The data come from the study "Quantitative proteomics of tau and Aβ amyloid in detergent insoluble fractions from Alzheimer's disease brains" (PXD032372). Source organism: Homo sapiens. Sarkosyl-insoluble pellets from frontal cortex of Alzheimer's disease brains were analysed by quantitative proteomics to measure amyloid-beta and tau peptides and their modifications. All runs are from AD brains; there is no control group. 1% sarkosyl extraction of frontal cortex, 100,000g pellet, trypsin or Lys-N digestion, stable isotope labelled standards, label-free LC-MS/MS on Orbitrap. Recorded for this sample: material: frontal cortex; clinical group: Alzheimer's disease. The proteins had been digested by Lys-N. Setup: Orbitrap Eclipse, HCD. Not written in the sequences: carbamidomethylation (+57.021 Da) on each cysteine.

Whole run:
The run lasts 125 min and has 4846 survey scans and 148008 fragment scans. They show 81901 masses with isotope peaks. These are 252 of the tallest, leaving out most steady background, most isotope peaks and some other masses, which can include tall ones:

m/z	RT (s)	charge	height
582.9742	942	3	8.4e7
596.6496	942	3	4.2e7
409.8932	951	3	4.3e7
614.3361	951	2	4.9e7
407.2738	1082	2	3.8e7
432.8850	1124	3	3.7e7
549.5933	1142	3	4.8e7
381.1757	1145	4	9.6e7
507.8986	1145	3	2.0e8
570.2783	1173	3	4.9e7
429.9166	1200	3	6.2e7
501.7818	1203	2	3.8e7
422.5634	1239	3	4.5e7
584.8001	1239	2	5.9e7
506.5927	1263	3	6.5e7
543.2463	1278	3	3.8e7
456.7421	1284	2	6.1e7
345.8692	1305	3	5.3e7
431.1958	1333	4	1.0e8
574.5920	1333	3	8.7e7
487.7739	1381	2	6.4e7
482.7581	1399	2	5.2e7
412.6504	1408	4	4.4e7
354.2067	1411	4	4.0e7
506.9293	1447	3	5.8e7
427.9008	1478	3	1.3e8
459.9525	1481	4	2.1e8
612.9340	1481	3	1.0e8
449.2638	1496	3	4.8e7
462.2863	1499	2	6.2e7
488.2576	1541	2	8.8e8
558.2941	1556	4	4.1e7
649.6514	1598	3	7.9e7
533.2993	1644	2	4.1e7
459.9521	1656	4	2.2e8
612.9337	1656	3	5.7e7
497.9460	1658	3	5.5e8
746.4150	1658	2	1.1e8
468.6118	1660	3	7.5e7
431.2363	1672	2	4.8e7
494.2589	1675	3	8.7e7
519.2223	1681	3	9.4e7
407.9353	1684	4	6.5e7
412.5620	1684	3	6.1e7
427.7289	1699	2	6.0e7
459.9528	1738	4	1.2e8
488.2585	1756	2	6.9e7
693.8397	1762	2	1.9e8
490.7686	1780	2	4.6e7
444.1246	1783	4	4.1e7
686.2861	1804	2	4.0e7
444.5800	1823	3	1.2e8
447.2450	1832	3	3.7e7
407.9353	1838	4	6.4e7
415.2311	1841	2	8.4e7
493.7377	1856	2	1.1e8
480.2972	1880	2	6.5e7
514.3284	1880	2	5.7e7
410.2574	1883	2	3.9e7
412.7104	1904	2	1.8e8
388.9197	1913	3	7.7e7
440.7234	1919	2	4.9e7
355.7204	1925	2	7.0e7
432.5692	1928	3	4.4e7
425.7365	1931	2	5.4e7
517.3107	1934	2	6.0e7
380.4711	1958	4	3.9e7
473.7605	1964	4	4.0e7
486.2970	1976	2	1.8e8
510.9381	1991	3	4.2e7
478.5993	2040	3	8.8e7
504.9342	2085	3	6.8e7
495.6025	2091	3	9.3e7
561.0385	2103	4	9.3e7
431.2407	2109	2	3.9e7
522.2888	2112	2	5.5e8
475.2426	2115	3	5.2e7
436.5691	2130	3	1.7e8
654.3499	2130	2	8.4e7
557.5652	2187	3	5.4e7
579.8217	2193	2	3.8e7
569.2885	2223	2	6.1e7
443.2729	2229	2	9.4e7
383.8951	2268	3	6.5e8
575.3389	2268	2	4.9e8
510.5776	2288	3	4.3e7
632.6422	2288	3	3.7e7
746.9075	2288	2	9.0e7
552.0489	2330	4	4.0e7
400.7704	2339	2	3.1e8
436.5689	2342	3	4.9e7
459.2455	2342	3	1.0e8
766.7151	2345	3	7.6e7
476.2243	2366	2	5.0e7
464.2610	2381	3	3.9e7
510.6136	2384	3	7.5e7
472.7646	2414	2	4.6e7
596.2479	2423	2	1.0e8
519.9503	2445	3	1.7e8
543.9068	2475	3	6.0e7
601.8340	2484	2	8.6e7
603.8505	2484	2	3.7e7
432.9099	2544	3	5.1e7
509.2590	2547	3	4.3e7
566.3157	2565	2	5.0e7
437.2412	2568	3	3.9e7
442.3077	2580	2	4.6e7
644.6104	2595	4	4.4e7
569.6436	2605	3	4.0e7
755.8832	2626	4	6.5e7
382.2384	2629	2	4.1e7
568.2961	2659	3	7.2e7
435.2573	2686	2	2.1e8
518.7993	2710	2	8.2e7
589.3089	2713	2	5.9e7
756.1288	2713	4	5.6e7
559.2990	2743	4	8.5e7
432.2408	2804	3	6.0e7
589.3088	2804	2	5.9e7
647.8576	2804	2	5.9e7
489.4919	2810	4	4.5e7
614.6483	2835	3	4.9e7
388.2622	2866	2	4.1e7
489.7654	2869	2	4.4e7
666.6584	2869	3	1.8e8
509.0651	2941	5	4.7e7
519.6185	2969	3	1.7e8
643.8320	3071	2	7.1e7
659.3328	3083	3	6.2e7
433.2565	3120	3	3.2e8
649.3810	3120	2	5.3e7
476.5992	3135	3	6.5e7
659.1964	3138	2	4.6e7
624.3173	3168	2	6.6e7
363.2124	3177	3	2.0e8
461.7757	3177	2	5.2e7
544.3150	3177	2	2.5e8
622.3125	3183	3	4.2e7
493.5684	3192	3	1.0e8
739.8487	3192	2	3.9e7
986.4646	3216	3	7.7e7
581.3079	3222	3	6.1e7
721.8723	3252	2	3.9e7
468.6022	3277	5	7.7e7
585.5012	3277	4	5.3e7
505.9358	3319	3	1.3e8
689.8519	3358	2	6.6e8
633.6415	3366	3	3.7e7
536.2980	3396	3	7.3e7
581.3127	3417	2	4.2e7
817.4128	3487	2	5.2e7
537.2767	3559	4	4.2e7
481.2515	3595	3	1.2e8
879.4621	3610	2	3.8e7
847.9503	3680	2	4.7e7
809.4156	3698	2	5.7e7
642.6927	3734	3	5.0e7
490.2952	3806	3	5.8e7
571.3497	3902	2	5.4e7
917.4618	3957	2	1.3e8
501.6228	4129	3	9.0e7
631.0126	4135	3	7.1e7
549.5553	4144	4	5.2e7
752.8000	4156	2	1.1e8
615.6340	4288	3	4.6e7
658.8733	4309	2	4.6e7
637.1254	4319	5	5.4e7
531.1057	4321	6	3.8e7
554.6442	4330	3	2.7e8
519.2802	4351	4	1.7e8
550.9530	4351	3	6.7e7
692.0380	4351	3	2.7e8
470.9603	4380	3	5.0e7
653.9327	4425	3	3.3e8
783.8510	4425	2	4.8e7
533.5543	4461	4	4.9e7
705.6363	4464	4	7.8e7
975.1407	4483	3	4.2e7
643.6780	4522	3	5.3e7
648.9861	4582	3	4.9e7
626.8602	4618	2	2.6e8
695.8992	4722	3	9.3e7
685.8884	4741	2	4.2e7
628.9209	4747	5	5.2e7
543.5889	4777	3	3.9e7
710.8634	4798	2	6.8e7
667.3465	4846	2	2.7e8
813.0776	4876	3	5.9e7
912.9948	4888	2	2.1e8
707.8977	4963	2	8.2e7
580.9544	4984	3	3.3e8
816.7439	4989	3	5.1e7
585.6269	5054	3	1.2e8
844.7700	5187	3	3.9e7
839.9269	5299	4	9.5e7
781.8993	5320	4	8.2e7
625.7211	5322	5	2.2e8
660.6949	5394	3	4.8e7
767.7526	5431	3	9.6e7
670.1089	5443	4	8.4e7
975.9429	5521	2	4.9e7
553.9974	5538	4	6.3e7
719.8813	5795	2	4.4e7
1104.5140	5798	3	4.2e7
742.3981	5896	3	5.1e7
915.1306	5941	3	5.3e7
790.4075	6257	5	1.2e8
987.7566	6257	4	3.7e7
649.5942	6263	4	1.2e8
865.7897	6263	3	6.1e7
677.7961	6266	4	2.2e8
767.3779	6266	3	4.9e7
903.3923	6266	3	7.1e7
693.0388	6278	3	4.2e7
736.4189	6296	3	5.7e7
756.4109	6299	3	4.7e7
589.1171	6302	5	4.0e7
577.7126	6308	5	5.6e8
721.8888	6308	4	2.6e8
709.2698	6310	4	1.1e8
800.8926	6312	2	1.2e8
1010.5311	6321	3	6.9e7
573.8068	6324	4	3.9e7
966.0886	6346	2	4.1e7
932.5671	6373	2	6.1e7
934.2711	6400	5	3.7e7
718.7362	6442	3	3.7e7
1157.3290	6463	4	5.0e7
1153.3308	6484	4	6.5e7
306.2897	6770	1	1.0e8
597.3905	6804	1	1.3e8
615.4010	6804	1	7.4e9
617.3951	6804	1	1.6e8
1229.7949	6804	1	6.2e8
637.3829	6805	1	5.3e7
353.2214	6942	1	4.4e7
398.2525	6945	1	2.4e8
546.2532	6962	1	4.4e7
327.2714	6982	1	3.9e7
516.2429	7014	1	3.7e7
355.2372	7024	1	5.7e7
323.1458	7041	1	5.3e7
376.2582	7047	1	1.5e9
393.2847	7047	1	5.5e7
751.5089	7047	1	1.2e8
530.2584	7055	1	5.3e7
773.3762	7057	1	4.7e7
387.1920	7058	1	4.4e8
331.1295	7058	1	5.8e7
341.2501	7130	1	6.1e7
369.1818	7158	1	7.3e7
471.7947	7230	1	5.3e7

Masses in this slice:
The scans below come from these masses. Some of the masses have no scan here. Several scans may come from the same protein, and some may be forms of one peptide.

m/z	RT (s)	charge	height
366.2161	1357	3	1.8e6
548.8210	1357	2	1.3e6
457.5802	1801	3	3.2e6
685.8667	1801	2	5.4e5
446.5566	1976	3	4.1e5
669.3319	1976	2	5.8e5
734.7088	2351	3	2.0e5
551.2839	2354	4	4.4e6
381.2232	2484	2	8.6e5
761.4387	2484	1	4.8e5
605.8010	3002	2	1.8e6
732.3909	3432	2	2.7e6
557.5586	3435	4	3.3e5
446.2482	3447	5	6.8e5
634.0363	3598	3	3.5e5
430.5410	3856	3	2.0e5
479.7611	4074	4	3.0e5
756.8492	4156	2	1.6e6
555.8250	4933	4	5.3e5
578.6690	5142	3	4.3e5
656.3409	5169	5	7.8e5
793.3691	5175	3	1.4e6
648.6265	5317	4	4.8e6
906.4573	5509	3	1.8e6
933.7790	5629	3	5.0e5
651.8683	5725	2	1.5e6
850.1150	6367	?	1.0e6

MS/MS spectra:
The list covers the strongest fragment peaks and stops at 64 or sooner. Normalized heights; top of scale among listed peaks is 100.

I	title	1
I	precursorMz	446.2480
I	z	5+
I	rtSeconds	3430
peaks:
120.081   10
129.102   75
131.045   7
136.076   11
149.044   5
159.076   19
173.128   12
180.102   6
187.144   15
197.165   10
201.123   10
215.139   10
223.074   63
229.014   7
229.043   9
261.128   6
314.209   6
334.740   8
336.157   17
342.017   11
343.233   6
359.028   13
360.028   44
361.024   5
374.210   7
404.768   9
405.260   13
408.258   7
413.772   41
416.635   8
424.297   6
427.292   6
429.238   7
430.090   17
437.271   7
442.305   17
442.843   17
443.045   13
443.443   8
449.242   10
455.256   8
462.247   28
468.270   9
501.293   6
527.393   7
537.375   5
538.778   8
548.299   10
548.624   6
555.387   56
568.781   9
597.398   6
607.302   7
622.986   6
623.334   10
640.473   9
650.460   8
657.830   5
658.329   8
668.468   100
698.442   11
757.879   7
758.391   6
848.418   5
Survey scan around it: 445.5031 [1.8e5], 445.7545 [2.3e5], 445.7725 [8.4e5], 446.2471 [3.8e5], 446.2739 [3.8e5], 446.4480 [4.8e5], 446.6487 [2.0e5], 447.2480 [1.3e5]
What each peak is: 462.247 is y4, 848.418 is y7 +EEK, 538.778 is y9++ +DI, 607.302 is y10++ +H, 657.830 is y11++ +T, 757.879 is y13++ +SI, 548.299 is y14+++ +K, 343.233 is b3 +KTI, 455.256 is b4-NH3, 442.843 is prec-NH3^5, 443.045 is prec-NH3^5 M+1, 658.329 is y11++ M+1
Peptide matches:
1. KTIEIKSITHDIEEKGVRM, probability 90%
Probably mixed in: KTLVLLM[+15.9949]G, 2+, precursor 445.77. Ions: 223.074 is y2, 336.157 is y3, 442.305 is b4, 449.242 is y4, 555.387 is b5, 668.468 is b6

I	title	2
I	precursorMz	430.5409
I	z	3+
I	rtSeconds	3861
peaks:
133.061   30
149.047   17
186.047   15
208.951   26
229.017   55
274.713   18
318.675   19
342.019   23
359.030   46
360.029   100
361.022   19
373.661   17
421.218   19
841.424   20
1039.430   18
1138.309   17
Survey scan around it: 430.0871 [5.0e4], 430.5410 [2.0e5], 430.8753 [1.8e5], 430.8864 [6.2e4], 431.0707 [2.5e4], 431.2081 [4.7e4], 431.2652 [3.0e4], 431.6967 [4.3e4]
What each peak is: 133.061 is y1 +N, 841.424 is b6, 421.218 is b6++
Peptide matches:
1. KRFFFDVGCN, probability 60%
2. none of these, probability 40%

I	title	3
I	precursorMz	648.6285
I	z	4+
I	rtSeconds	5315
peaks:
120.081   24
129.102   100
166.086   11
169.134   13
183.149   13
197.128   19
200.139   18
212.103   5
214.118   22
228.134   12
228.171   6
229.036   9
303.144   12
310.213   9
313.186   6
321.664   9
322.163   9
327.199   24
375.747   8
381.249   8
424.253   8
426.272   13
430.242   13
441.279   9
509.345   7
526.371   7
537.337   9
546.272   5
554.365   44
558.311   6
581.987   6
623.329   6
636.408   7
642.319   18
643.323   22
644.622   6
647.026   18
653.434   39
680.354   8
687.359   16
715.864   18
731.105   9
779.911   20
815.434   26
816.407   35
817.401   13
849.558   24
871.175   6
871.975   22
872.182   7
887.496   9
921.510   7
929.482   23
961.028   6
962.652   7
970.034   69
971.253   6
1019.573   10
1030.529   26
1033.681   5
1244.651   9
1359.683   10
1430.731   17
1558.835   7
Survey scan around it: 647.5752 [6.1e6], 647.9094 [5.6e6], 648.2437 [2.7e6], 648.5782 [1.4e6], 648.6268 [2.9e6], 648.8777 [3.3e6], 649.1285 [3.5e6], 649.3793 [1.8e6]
What each peak is: 166.086 is y1 +F, 303.144 is y2 +H, 558.311 is y4 +RV, 687.359 is y5 +E, 816.407 is y6 +E, 929.482 is y7 +L, 1030.529 is y8 +T, 1244.651 is y10 +TL, 1359.683 is y11 +D, 680.354 is y11++, 1430.731 is y12 +A, 715.864 is y12++, 1558.835 is y13 +K, 779.911 is y13++, 815.434 is y14++ +A, 871.975 is y15++ +I, 921.510 is y16++ +V, 970.034 is y17++ +P, 647.026 is y17+++, 1019.573 is y18++ +V, 228.171 is b2 +KV, 441.279 is b4 +VN, 554.365 is b5 +I, 653.434 is b6 +V, 375.747 is b7++ +P, 849.558 is b8 +V, 962.652 is b9 +I, 1033.681 is b10 +A, 961.028 is y17-H2O++, 310.213 is b3-NH3, 424.253 is b4-NH3, 537.337 is b5-NH3, 636.408 is b6-NH3, 526.371 is a5, 169.134 is int VP-CO, 197.128 is int VP, 200.139 is int AK, 214.118 is int VN, 228.134 is int NI, 313.186 is int VVN, 327.199 is int VNI, 381.249 is int PVIA, 426.272 is int VVNI, 509.345 is int PVIAK, 120.081 is imm F
Peptide matches:
1. KVVNIVPVIAKADTLTLEERVHF, probability 99%

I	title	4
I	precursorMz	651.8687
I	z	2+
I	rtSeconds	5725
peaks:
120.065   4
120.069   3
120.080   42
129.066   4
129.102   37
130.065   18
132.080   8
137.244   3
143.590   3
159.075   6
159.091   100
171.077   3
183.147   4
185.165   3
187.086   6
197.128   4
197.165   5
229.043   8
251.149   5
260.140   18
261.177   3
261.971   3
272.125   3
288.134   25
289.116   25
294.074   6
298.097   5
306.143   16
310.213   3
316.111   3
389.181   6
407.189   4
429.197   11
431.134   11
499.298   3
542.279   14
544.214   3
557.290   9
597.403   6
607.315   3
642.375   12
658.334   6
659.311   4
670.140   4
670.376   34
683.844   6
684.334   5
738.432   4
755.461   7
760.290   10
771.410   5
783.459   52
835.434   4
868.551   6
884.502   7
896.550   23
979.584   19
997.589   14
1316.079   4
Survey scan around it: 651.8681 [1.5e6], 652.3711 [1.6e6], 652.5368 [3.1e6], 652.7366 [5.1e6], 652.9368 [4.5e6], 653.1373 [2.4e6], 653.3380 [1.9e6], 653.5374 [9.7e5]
What each peak is: 120.065 is y1 +T, 306.143 is y2 +W, 407.189 is y3 +T, 557.290 is b5, 670.376 is b6 +I, 783.459 is b7 +L, 896.550 is b8 +I, 997.589 is b9 +T, 499.298 is b9++, 288.134 is y2-H2O, 389.181 is y3-H2O, 979.584 is b9-H2O, 755.461 is a7, 868.551 is a8, 316.111 is int DEA, 429.197 is int IDEA, 159.091 is imm W
Peptide matches:
1. KIDEAILITWT, probability 99%

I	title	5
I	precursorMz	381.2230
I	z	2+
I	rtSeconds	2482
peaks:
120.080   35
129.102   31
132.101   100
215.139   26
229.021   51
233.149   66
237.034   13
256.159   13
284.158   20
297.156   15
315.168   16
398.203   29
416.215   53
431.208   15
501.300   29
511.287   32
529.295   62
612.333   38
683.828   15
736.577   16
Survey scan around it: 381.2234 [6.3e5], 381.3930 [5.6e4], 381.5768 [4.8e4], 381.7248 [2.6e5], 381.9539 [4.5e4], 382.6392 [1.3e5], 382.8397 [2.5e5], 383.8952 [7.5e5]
What each peak is: 132.101 is y1 +L, 233.149 is y2 +T, 315.168 is b3 +KAD, 416.215 is b4 +T, 529.295 is b5 +L, 215.139 is y2-H2O, 297.156 is b3-H2O, 398.203 is b4-H2O, 511.287 is b5-H2O, 612.333 is b6-H2O, 501.300 is a5
Peptide matches:
1. KADTLTL, probability 85%
2. none of these, probability 15%

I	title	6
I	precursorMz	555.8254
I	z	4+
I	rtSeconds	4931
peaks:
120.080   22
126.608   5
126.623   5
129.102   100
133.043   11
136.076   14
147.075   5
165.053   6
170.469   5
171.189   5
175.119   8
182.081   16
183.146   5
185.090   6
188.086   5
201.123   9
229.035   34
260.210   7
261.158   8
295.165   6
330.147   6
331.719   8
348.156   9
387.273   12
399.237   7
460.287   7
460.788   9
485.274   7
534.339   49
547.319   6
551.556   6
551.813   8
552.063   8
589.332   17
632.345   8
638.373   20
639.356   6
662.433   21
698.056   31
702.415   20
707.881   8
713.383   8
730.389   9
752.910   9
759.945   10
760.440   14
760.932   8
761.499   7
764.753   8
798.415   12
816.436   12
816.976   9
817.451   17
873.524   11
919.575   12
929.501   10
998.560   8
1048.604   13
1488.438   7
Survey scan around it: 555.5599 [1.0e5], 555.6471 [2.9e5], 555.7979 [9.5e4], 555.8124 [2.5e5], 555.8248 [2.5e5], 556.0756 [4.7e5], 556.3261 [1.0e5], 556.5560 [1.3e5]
What each peak is: 175.119 is y1 +R, 387.273 is y3 +IV, 534.339 is y4 +F, 662.433 is y5 +K, 331.719 is y5++, 761.499 is y6 +V, 919.575 is y8 +SA, 460.287 is y8++, 1048.604 is y9 +E, 638.373 is y11++ +NL, 759.945 is y13++ +DK, 698.056 is y18+++, 589.332 is b5, 702.415 is b6 +I, 817.451 is b7 +D, 730.389 is b13++, 185.090 is int PS, 261.158 is int FI, 348.156 is int PSY, 485.274 is int KNLE, 120.080 is imm F, 136.076 is imm Y
Peptide matches:
1. KPSYLIDKNLESAVKFIVR, probability 99%

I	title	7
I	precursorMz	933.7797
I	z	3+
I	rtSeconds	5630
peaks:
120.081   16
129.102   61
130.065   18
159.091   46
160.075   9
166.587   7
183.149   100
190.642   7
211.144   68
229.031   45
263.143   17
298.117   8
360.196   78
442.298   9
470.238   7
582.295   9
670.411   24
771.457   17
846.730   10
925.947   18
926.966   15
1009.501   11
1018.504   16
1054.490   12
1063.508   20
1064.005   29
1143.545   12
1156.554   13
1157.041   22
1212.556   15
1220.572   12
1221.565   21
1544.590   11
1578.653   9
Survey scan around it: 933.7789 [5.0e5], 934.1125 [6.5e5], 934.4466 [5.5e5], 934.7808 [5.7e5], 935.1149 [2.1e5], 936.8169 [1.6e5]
What each peak is: 263.143 is y2 +IM, 360.196 is y3 +P, 442.298 is b4, 670.411 is b6 +ID, 771.457 is b7 +T, 1063.508 is b19++, 1156.554 is b20++ +W, 1220.572 is b21++ +Q, 1054.490 is b19-H2O++, 120.081 is imm F, 159.091 is imm W, 1064.005 is b19++ M+1
Peptide matches:
1. KLTVIDTPGFGDHINNENCWQPIM, probability 90%

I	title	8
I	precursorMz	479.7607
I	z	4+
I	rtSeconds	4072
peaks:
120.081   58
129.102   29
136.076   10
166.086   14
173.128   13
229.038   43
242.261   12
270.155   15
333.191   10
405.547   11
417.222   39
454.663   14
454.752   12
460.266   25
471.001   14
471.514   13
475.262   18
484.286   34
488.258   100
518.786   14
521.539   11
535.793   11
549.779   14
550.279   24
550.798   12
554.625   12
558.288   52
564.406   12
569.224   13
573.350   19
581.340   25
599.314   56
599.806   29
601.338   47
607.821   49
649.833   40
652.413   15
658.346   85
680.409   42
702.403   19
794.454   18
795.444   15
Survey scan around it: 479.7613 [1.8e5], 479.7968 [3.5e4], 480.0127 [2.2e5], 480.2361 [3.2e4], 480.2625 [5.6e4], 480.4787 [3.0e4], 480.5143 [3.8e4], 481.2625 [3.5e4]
What each peak is: 558.288 is y9++, 607.821 is y10++ +V, 405.547 is y10+++, 658.346 is y11++ +T, 270.155 is b2 +[+42.0106]-AR, 417.222 is b3 +F, 488.258 is b4 +A, 601.338 is b5 +L, 702.403 is b6 +T, 549.779 is y9-NH3++, 599.314 is y10-NH3++, 649.833 is y11-NH3++, 460.266 is a4, 573.350 is a5, 475.262 is prec-H2O++++, 120.081 is imm F
Peptide matches:
1. [+42.0106]-ARFALTVVRHGETRFN, probability 90%

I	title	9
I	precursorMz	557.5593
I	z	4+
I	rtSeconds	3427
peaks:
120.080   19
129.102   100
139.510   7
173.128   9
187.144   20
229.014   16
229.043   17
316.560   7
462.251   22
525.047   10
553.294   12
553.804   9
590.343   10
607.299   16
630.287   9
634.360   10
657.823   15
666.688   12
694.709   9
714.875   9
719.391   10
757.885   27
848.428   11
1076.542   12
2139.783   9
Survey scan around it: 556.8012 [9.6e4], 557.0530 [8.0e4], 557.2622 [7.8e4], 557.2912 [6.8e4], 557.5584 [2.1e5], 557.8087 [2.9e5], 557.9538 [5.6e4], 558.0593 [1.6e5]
The same neutral mass as scan 1, in a different charge state and at about the same time. The peaks in common include scan 1's y4, y7, y10++, y11++ and y13++.
What each peak is: 462.251 is y4, 590.343 is y5 +K, 719.391 is y6 +E, 848.428 is y7 +E, 1076.542 is y9 +DI, 607.299 is y10++ +H, 657.823 is y11++ +T, 757.885 is y13++ +SI, 666.688 is y17+++, 553.294 is prec-NH3++++
Peptide matches:
1. KTIEIKSITHDIEEKGVRM, probability 99%

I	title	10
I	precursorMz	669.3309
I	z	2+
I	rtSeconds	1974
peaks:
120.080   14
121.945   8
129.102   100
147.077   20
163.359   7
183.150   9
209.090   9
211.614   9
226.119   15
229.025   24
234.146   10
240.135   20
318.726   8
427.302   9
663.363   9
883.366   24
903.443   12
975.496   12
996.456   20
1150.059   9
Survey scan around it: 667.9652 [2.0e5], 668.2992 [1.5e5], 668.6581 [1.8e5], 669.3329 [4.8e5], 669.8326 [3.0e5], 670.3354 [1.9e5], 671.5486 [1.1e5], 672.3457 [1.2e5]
What each peak is: 234.146 is y2 +KS, 883.366 is y7, 996.456 is y8 +I, 975.496 is b8, 226.119 is b2-NH3, 120.080 is imm F
Peptide matches:
1. KNVIFEDEEKS, probability 90%

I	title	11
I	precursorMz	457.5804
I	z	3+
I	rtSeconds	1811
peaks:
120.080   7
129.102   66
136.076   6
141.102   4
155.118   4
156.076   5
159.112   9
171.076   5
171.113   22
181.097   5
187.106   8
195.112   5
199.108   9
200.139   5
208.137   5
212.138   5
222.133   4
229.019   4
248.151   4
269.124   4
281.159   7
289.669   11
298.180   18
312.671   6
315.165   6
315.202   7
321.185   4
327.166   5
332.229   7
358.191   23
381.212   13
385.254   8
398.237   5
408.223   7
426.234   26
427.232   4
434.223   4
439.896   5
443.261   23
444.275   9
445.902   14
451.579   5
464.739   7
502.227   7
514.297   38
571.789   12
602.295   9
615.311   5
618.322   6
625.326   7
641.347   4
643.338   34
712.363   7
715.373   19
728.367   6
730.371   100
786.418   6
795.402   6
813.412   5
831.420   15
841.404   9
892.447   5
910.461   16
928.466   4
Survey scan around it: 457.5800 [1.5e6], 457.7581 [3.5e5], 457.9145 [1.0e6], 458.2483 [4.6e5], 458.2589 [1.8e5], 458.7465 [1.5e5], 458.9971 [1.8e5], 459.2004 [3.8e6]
What each peak is: 385.254 is y3 +RIP, 514.297 is y4 +E, 643.338 is y5 +E, 730.371 is y6 +S, 831.420 is y7 +T, 928.466 is y8 +P, 464.739 is y8++, 315.202 is b3 +KSV, 443.261 is b4 +Q, 222.133 is b4++, 321.185 is b6++ +PT, 571.789 is b10++, 625.326 is y5-H2O, 712.363 is y6-H2O, 813.412 is y7-H2O, 910.461 is y8-H2O, 199.108 is b2-NH3, 426.234 is b4-NH3, 312.671 is b6-NH3++, 451.579 is prec-H2O+++, 159.112 is int SV-CO, 187.106 is int SV, 315.165 is int SVQ, 327.166 is int QPT, 502.227 is int SEER
Peptide matches:
1. KSVQPTSEERIP, probability 99%

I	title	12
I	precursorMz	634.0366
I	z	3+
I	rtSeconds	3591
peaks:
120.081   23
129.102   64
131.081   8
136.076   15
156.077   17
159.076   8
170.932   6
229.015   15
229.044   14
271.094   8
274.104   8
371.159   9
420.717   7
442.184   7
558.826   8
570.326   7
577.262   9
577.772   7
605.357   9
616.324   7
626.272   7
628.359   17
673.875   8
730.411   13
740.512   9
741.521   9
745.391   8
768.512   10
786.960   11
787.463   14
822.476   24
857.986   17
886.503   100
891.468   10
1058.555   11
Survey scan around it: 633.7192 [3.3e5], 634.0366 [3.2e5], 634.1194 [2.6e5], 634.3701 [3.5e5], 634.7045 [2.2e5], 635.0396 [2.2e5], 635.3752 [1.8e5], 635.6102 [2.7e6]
What each peak is: 673.875 is y13++, 730.411 is y14++ +I, 786.960 is y15++ +L, 822.476 is y16++ +A, 857.986 is y17++ +A, 886.503 is y18++ +G, 745.391 is y7-H2O, 1058.555 is y10-NH3, 120.081 is b3-H2O++, 628.359 is prec-NH3+++, 131.081 is int AS-CO, 159.076 is int AS, 787.463 is y15++ M+1
Peptide matches:
1. KGAALITAVGVRLRTEASS, probability 90%

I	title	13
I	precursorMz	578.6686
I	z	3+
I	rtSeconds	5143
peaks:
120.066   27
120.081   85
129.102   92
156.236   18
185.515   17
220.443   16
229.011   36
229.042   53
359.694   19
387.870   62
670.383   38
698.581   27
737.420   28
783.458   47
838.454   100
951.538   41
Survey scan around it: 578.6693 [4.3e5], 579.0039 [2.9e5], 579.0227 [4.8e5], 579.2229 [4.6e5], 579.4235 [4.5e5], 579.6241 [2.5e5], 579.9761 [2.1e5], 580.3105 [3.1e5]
Relative to scan 4, the neutral mass is about 431.26 Da heavier. The peaks in common include scan 4's b6 and b7. Moved by the same mass: scan 4's y3 to 838.454 (y6 here).
What each peak is: 838.454 is y6, 951.538 is y7 +I, 670.383 is b6, 783.458 is b7 +L, 120.081 is imm F
Peptide matches:
1. KIDEAILITWTKRF, probability 90%

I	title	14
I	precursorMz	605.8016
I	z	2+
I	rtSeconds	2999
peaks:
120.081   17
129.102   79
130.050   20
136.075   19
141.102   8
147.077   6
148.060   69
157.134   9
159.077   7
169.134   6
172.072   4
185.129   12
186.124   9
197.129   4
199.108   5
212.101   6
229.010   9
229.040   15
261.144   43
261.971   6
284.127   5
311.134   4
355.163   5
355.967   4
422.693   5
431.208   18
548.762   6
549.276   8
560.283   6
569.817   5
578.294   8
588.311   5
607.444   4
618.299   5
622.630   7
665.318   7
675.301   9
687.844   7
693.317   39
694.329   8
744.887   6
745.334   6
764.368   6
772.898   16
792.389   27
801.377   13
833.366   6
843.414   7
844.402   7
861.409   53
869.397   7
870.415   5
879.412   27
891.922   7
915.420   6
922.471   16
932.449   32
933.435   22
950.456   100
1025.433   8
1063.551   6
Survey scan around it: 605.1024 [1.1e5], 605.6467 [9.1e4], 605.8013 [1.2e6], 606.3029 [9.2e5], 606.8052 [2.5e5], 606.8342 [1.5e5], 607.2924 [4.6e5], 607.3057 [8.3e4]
What each peak is: 148.060 is y1 +E, 261.144 is y2 +I, 578.294 is b5, 693.317 is b6 +D, 792.389 is b7 +V, 879.412 is b8 +S, 950.456 is b9 +A, 1063.551 is b10 +I, 130.050 is y1-H2O, 560.283 is b5-H2O, 675.301 is b6-H2O, 861.409 is b8-H2O, 431.208 is b8-H2O++, 932.449 is b9-H2O, 933.435 is b9-NH3, 157.134 is int AI-CO, 159.077 is int SA, 185.129 is int AI, 120.081 is imm F
Peptide matches:
1. KFNTSDVSAIE, probability 99%

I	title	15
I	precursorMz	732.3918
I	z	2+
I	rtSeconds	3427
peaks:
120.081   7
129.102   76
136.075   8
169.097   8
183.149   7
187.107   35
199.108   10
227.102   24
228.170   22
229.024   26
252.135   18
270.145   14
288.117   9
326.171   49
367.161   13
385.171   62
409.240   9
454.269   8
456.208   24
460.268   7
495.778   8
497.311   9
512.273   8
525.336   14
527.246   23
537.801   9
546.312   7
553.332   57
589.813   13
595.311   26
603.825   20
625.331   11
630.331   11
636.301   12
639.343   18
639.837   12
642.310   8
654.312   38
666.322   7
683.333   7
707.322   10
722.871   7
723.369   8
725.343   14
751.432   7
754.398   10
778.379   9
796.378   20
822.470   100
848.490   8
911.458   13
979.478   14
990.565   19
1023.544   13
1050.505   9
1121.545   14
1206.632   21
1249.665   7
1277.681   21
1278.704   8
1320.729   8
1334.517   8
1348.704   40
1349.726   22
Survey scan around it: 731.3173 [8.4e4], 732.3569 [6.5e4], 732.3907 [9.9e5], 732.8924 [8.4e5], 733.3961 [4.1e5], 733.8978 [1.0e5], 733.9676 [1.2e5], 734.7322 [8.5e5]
What each peak is: 187.107 is y2 +AP, 642.310 is y7, 911.458 is y10 +PTA, 228.170 is b2 +KV, 454.269 is b4 +PE, 553.332 is b5 +V, 751.432 is b7 +PT, 822.470 is b8 +A, 460.268 is b9++ +P, 990.565 is b10 +A, 495.778 is b10++, 546.312 is b11++ +T, 1206.632 is b12 +D, 603.825 is b12++, 1277.681 is b13 +A, 639.343 is b13++, 1348.704 is b14 +A, 169.097 is y2-H2O, 456.208 is y5-H2O, 527.246 is y6-H2O, 796.378 is y9-H2O, 1121.545 is y12-H2O, 537.801 is b11-NH3++, 595.311 is b12-NH3++, 630.331 is b13-H2O++, 199.108 is int PT, 227.102 is int PE, 252.135 is int PTA-H2O, 270.145 is int PTA, 326.171 is int VPE, 385.171 is int PATD
Peptide matches:
1. KVPEVPTAPATDAAP, probability 99%

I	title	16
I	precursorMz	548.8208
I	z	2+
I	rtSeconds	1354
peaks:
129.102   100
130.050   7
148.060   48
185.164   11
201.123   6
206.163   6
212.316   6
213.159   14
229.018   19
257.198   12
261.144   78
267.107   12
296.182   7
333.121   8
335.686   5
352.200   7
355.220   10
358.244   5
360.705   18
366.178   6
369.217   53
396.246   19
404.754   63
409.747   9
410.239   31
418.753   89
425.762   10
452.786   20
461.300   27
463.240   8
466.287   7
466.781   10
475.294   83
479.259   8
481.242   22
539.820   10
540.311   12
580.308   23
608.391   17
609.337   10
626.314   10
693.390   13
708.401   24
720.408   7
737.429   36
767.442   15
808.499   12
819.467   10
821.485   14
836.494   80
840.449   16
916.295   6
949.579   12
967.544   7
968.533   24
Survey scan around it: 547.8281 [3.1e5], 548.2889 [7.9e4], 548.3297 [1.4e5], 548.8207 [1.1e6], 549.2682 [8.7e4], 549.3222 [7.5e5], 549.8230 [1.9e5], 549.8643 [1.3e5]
What each peak is: 148.060 is y1 +E, 261.144 is y2 +L, 626.314 is y5 +HEV, 840.449 is y7 +TL, 968.533 is y8 +K, 257.198 is b2 +KK, 358.244 is b3 +T, 608.391 is b5 +LH, 737.429 is b6 +E, 369.217 is b6++, 836.494 is b7 +V, 418.753 is b7++, 949.579 is b8 +L, 475.294 is b8++, 130.050 is y1-H2O, 296.182 is b5-NH3++, 720.408 is b6-NH3, 360.705 is b6-NH3++, 819.467 is b7-NH3, 409.747 is b7-H2O++, 410.239 is b7-NH3++, 466.287 is b8-H2O++, 466.781 is b8-NH3++, 808.499 is a7, 539.820 is prec-H2O++, 540.311 is prec-NH3++, 185.164 is int VL-CO, 213.159 is int VL, 267.107 is int HE, 352.200 is int TLH, 366.178 is int HEV, 479.259 is int LHEV, 481.242 is int TLHE
Peptide matches:
1. KKTLHEVLE, probability 99%

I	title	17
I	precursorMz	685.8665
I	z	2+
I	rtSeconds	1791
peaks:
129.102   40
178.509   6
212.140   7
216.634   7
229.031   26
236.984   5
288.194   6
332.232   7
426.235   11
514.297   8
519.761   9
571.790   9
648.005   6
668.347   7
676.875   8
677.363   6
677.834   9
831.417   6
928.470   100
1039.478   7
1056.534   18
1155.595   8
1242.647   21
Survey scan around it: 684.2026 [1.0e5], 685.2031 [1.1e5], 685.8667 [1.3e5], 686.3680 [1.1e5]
The same neutral mass as scan 11, in a different charge state and at about the same time. Shared peaks include scan 11's b10++, y4, y7 and y8.
What each peak is: 514.297 is y4, 831.417 is y7 +TSE, 928.470 is y8 +P, 1056.534 is y9 +Q, 1155.595 is y10 +V, 571.790 is b10++, 519.761 is y9-H2O++, 426.235 is b4-NH3
Peptide matches:
1. KSVQPTSEERIP, probability 99%

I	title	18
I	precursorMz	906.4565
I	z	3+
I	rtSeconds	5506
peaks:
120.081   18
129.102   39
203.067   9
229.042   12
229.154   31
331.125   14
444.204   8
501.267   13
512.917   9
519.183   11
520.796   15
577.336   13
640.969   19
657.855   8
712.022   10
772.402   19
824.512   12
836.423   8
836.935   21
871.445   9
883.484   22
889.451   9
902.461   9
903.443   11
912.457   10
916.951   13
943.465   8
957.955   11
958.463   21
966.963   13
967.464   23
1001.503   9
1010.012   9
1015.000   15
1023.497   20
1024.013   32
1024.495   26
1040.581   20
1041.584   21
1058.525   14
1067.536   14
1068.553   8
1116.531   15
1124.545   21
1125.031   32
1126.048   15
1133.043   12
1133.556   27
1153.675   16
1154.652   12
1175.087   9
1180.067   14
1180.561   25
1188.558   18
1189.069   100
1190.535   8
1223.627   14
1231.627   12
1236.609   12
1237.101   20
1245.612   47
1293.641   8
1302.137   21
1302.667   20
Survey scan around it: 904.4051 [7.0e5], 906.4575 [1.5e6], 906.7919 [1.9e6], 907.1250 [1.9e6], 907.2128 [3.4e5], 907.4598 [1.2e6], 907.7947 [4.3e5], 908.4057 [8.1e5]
What each peak is: 229.154 is y2 +LP, 824.512 is b7, 1040.581 is b9 +TD, 520.796 is b9++, 1153.675 is b10 +I, 577.336 is b10++, 772.402 is b13++ +CTE, 836.423 is b14++ +Q, 966.963 is b16++ +CT, 1023.497 is b17++ +L, 1124.545 is b19++ +SD, 1188.558 is b20++ +Q, 120.081 is b2-H2O++, 957.955 is b16-H2O++, 958.463 is b16-NH3++, 1015.000 is b17-NH3++, 1058.525 is b18-NH3++, 1180.067 is b20-NH3++, 1236.609 is b21-NH3++, 331.125 is int SDQ, 444.204 is int LSDQ, 519.183 is int CTEQ, 967.464 is b16++ M+1, 1041.584 is b9 M+1, 1180.561 is b20-NH3++ M+1, 1237.101 is b21-NH3++ M+1
Peptide matches:
1. KQARNLITDICTEQCTLSDQLLP, probability 90%

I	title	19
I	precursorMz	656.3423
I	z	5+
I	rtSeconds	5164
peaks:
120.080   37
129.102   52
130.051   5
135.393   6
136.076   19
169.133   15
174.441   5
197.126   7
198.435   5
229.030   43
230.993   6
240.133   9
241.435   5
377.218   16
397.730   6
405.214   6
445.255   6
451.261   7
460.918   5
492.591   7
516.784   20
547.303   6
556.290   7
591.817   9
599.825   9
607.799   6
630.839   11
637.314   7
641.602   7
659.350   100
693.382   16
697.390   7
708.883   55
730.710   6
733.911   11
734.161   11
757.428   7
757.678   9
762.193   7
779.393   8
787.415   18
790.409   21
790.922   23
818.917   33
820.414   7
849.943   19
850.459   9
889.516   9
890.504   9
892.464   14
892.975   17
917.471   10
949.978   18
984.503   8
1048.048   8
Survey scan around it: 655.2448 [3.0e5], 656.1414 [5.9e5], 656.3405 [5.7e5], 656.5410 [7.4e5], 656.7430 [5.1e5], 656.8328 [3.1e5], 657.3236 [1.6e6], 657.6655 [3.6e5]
What each peak is: 516.784 is y8++, 630.839 is y10++ +ID, 659.350 is y11++ +G, 708.883 is y12++ +V, 790.409 is y13++ +Y, 818.917 is y14++ +G, 892.464 is y15++ +F, 949.978 is y16++ +D, 1048.048 is y18++ +PV, 556.290 is b10++, 591.817 is b11++ +A, 240.133 is b2-NH3, 120.080 is b2-H2O++, 169.133 is int PV-CO, 197.126 is int PV, 136.076 is imm Y
Peptide matches:
1. KQAPASRN[+0.9840]EKAPVDFGYVGIDSILEQMRR selected as M+1, probability 75%
2. KQ[+0.9840]APASRNEKAPVDFGYVGIDSILEQMRR selected as M+1, probability 15%

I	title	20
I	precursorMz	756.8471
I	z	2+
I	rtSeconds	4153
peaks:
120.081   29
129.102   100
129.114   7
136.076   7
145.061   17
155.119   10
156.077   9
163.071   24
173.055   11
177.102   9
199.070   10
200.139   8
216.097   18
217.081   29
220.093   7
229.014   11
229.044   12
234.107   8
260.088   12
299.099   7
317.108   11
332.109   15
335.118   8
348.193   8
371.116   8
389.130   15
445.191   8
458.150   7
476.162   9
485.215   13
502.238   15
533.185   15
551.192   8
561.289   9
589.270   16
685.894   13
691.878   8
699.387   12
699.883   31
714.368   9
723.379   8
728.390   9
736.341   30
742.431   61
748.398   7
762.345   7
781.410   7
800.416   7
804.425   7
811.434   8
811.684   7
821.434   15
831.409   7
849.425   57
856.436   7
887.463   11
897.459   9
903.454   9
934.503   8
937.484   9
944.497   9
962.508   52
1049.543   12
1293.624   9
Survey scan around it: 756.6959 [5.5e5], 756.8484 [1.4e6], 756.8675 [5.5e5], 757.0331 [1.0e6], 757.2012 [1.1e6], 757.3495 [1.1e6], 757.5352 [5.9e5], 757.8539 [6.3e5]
What each peak is: 163.071 is y2 +SG, 220.093 is y3 +G, 335.118 is y4 +D, 551.192 is y6 +SE, 502.238 is b4, 589.270 is b5 +S, 736.341 is b6 +F, 849.425 is b7 +L, 962.508 is b8 +L, 1049.543 is b9 +S, 1293.624 is b11 +ED, 145.061 is y2-H2O, 317.108 is y4-H2O, 533.185 is y6-H2O, 485.215 is b4-NH3, 831.409 is b7-H2O, 944.497 is b8-H2O, 821.434 is a7, 260.088 is int DGS, 332.109 is int SED, 348.193 is int SFL, 389.130 is int SEDG, 445.191 is int LSED, 120.081 is imm F
Peptide matches:
1. KCNVSFLLSEDGSG, probability 90%

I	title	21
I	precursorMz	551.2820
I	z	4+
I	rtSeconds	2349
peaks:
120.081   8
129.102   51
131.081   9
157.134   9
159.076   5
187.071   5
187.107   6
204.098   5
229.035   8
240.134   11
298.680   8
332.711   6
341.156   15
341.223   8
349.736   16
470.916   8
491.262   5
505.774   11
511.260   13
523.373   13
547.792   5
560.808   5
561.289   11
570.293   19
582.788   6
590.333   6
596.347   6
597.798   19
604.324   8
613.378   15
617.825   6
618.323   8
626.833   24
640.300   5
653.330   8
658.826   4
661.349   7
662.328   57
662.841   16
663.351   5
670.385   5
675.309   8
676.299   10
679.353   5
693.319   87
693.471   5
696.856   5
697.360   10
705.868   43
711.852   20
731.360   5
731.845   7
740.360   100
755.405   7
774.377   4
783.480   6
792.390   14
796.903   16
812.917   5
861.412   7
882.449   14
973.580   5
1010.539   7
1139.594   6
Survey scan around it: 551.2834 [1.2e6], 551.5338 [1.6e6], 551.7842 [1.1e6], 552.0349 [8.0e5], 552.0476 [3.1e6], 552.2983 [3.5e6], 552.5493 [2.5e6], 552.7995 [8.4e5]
Relative to scan 14, the neutral mass is about 991.51 Da heavier. The peaks in common include that scan's b6 and b7. Moved by the same mass: scan 14's y1 to 1139.594 (y10 here).
What each peak is: 204.098 is y2 +NA, 341.156 is y3 +H, 511.260 is y5 +GL, 640.300 is y6 +E, 882.449 is y8 +NK, 1010.539 is y9 +K, 505.774 is y9++, 1139.594 is y10 +E, 570.293 is y10++, 626.833 is y11++ +I, 705.868 is y13++ +SA, 470.916 is y13+++, 755.405 is y14++ +V, 812.917 is y15++ +D, 491.262 is b4, 693.319 is b6 +SD, 792.390 is b7 +V, 187.071 is y2-NH3, 561.289 is y10-H2O++, 617.825 is y11-H2O++, 618.323 is y11-NH3++, 696.856 is y13-H2O++, 697.360 is y13-NH3++, 675.309 is b6-H2O, 676.299 is b6-NH3, 774.377 is b7-H2O, 861.412 is b8-H2O, 131.081 is int SA-CO, 159.076 is int SA, 187.107 is int VS, 120.081 is imm F
Peptide matches:
1. KFNTSDVSAIEKNKEGLHNA, probability 99%

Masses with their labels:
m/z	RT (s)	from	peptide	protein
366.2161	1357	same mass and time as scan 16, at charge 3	KKTLHEVLE	MTURN
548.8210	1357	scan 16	KKTLHEVLE	MTURN
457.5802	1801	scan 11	KSVQPTSEERIP	SEPTIN9
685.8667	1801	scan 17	KSVQPTSEERIP	SEPTIN9
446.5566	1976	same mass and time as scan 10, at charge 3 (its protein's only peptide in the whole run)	KNVIFEDEEKS	GGA1 (rests on one peptide)
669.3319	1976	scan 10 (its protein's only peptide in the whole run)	KNVIFEDEEKS	GGA1 (rests on one peptide)
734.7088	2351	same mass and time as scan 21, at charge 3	KFNTSDVSAIEKNKEGLHNA	HK1
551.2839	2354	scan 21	KFNTSDVSAIEKNKEGLHNA	HK1
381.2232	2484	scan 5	KADTLTL	SEPTIN9 (or a close relative)
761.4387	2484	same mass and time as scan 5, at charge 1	KADTLTL	SEPTIN9 (or a close relative)
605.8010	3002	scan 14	KFNTSDVSAIE	HK1
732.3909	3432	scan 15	KVPEVPTAPATDAAP	SEPTIN9
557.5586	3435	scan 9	KTIEIKSITHDIEEKGVRM	SEPTIN9
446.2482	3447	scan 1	KTIEIKSITHDIEEKGVRM	SEPTIN9
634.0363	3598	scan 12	KGAALITAVGVRLRTEASS	HK1
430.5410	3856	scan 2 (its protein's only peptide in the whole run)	KRFFFDVGCN (uncertain)	PURB, if the peptide is right (rests on one peptide)
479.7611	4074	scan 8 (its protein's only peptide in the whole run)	[+42.0106]-ARFALTVVRHGETRFN	TIGAR (rests on one peptide)
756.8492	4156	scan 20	KCNVSFLLSEDGSG	HK1
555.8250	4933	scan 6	KPSYLIDKNLESAVKFIVR	NCKAP1
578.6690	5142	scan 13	KIDEAILITWTKRF	HK1
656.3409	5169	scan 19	KQAPASRN[+0.9840]EKAPVDFGYVGIDSILEQMRR selected as M+1 (uncertain)	SEPTIN9
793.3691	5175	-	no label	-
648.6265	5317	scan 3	KVVNIVPVIAKADTLTLEERVHF	SEPTIN9
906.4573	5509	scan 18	KQARNLITDICTEQCTLSDQLLP	NCKAP1
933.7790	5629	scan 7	KLTVIDTPGFGDHINNENCWQPIM	SEPTIN9
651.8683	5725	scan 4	KIDEAILITWT	HK1
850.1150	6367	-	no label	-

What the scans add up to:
- Scans 1, 3, 5, 7, 9, 11, 15, 17 and 19: 7 peptides of Septin-9 (SEPTIN9, Q9UHD8). These scans cover residues 171-185, 262-290, 326-380 and 435-457 of its 586 residues. 1 of the peptides could also come from a close relative.
- Scans 4, 12, 13, 14, 20 and 21: 6 peptides of Hexokinase-1 (HK1, P19367). These scans cover residues 162-175, 333-352 and 885-917 of its 917 residues.
- Scans 6 and 18: 2 peptides of Nck-associated protein 1 (NCKAP1, Q9Y2A7). These scans cover residues 44-62 and 608-630 of its 1128 residues.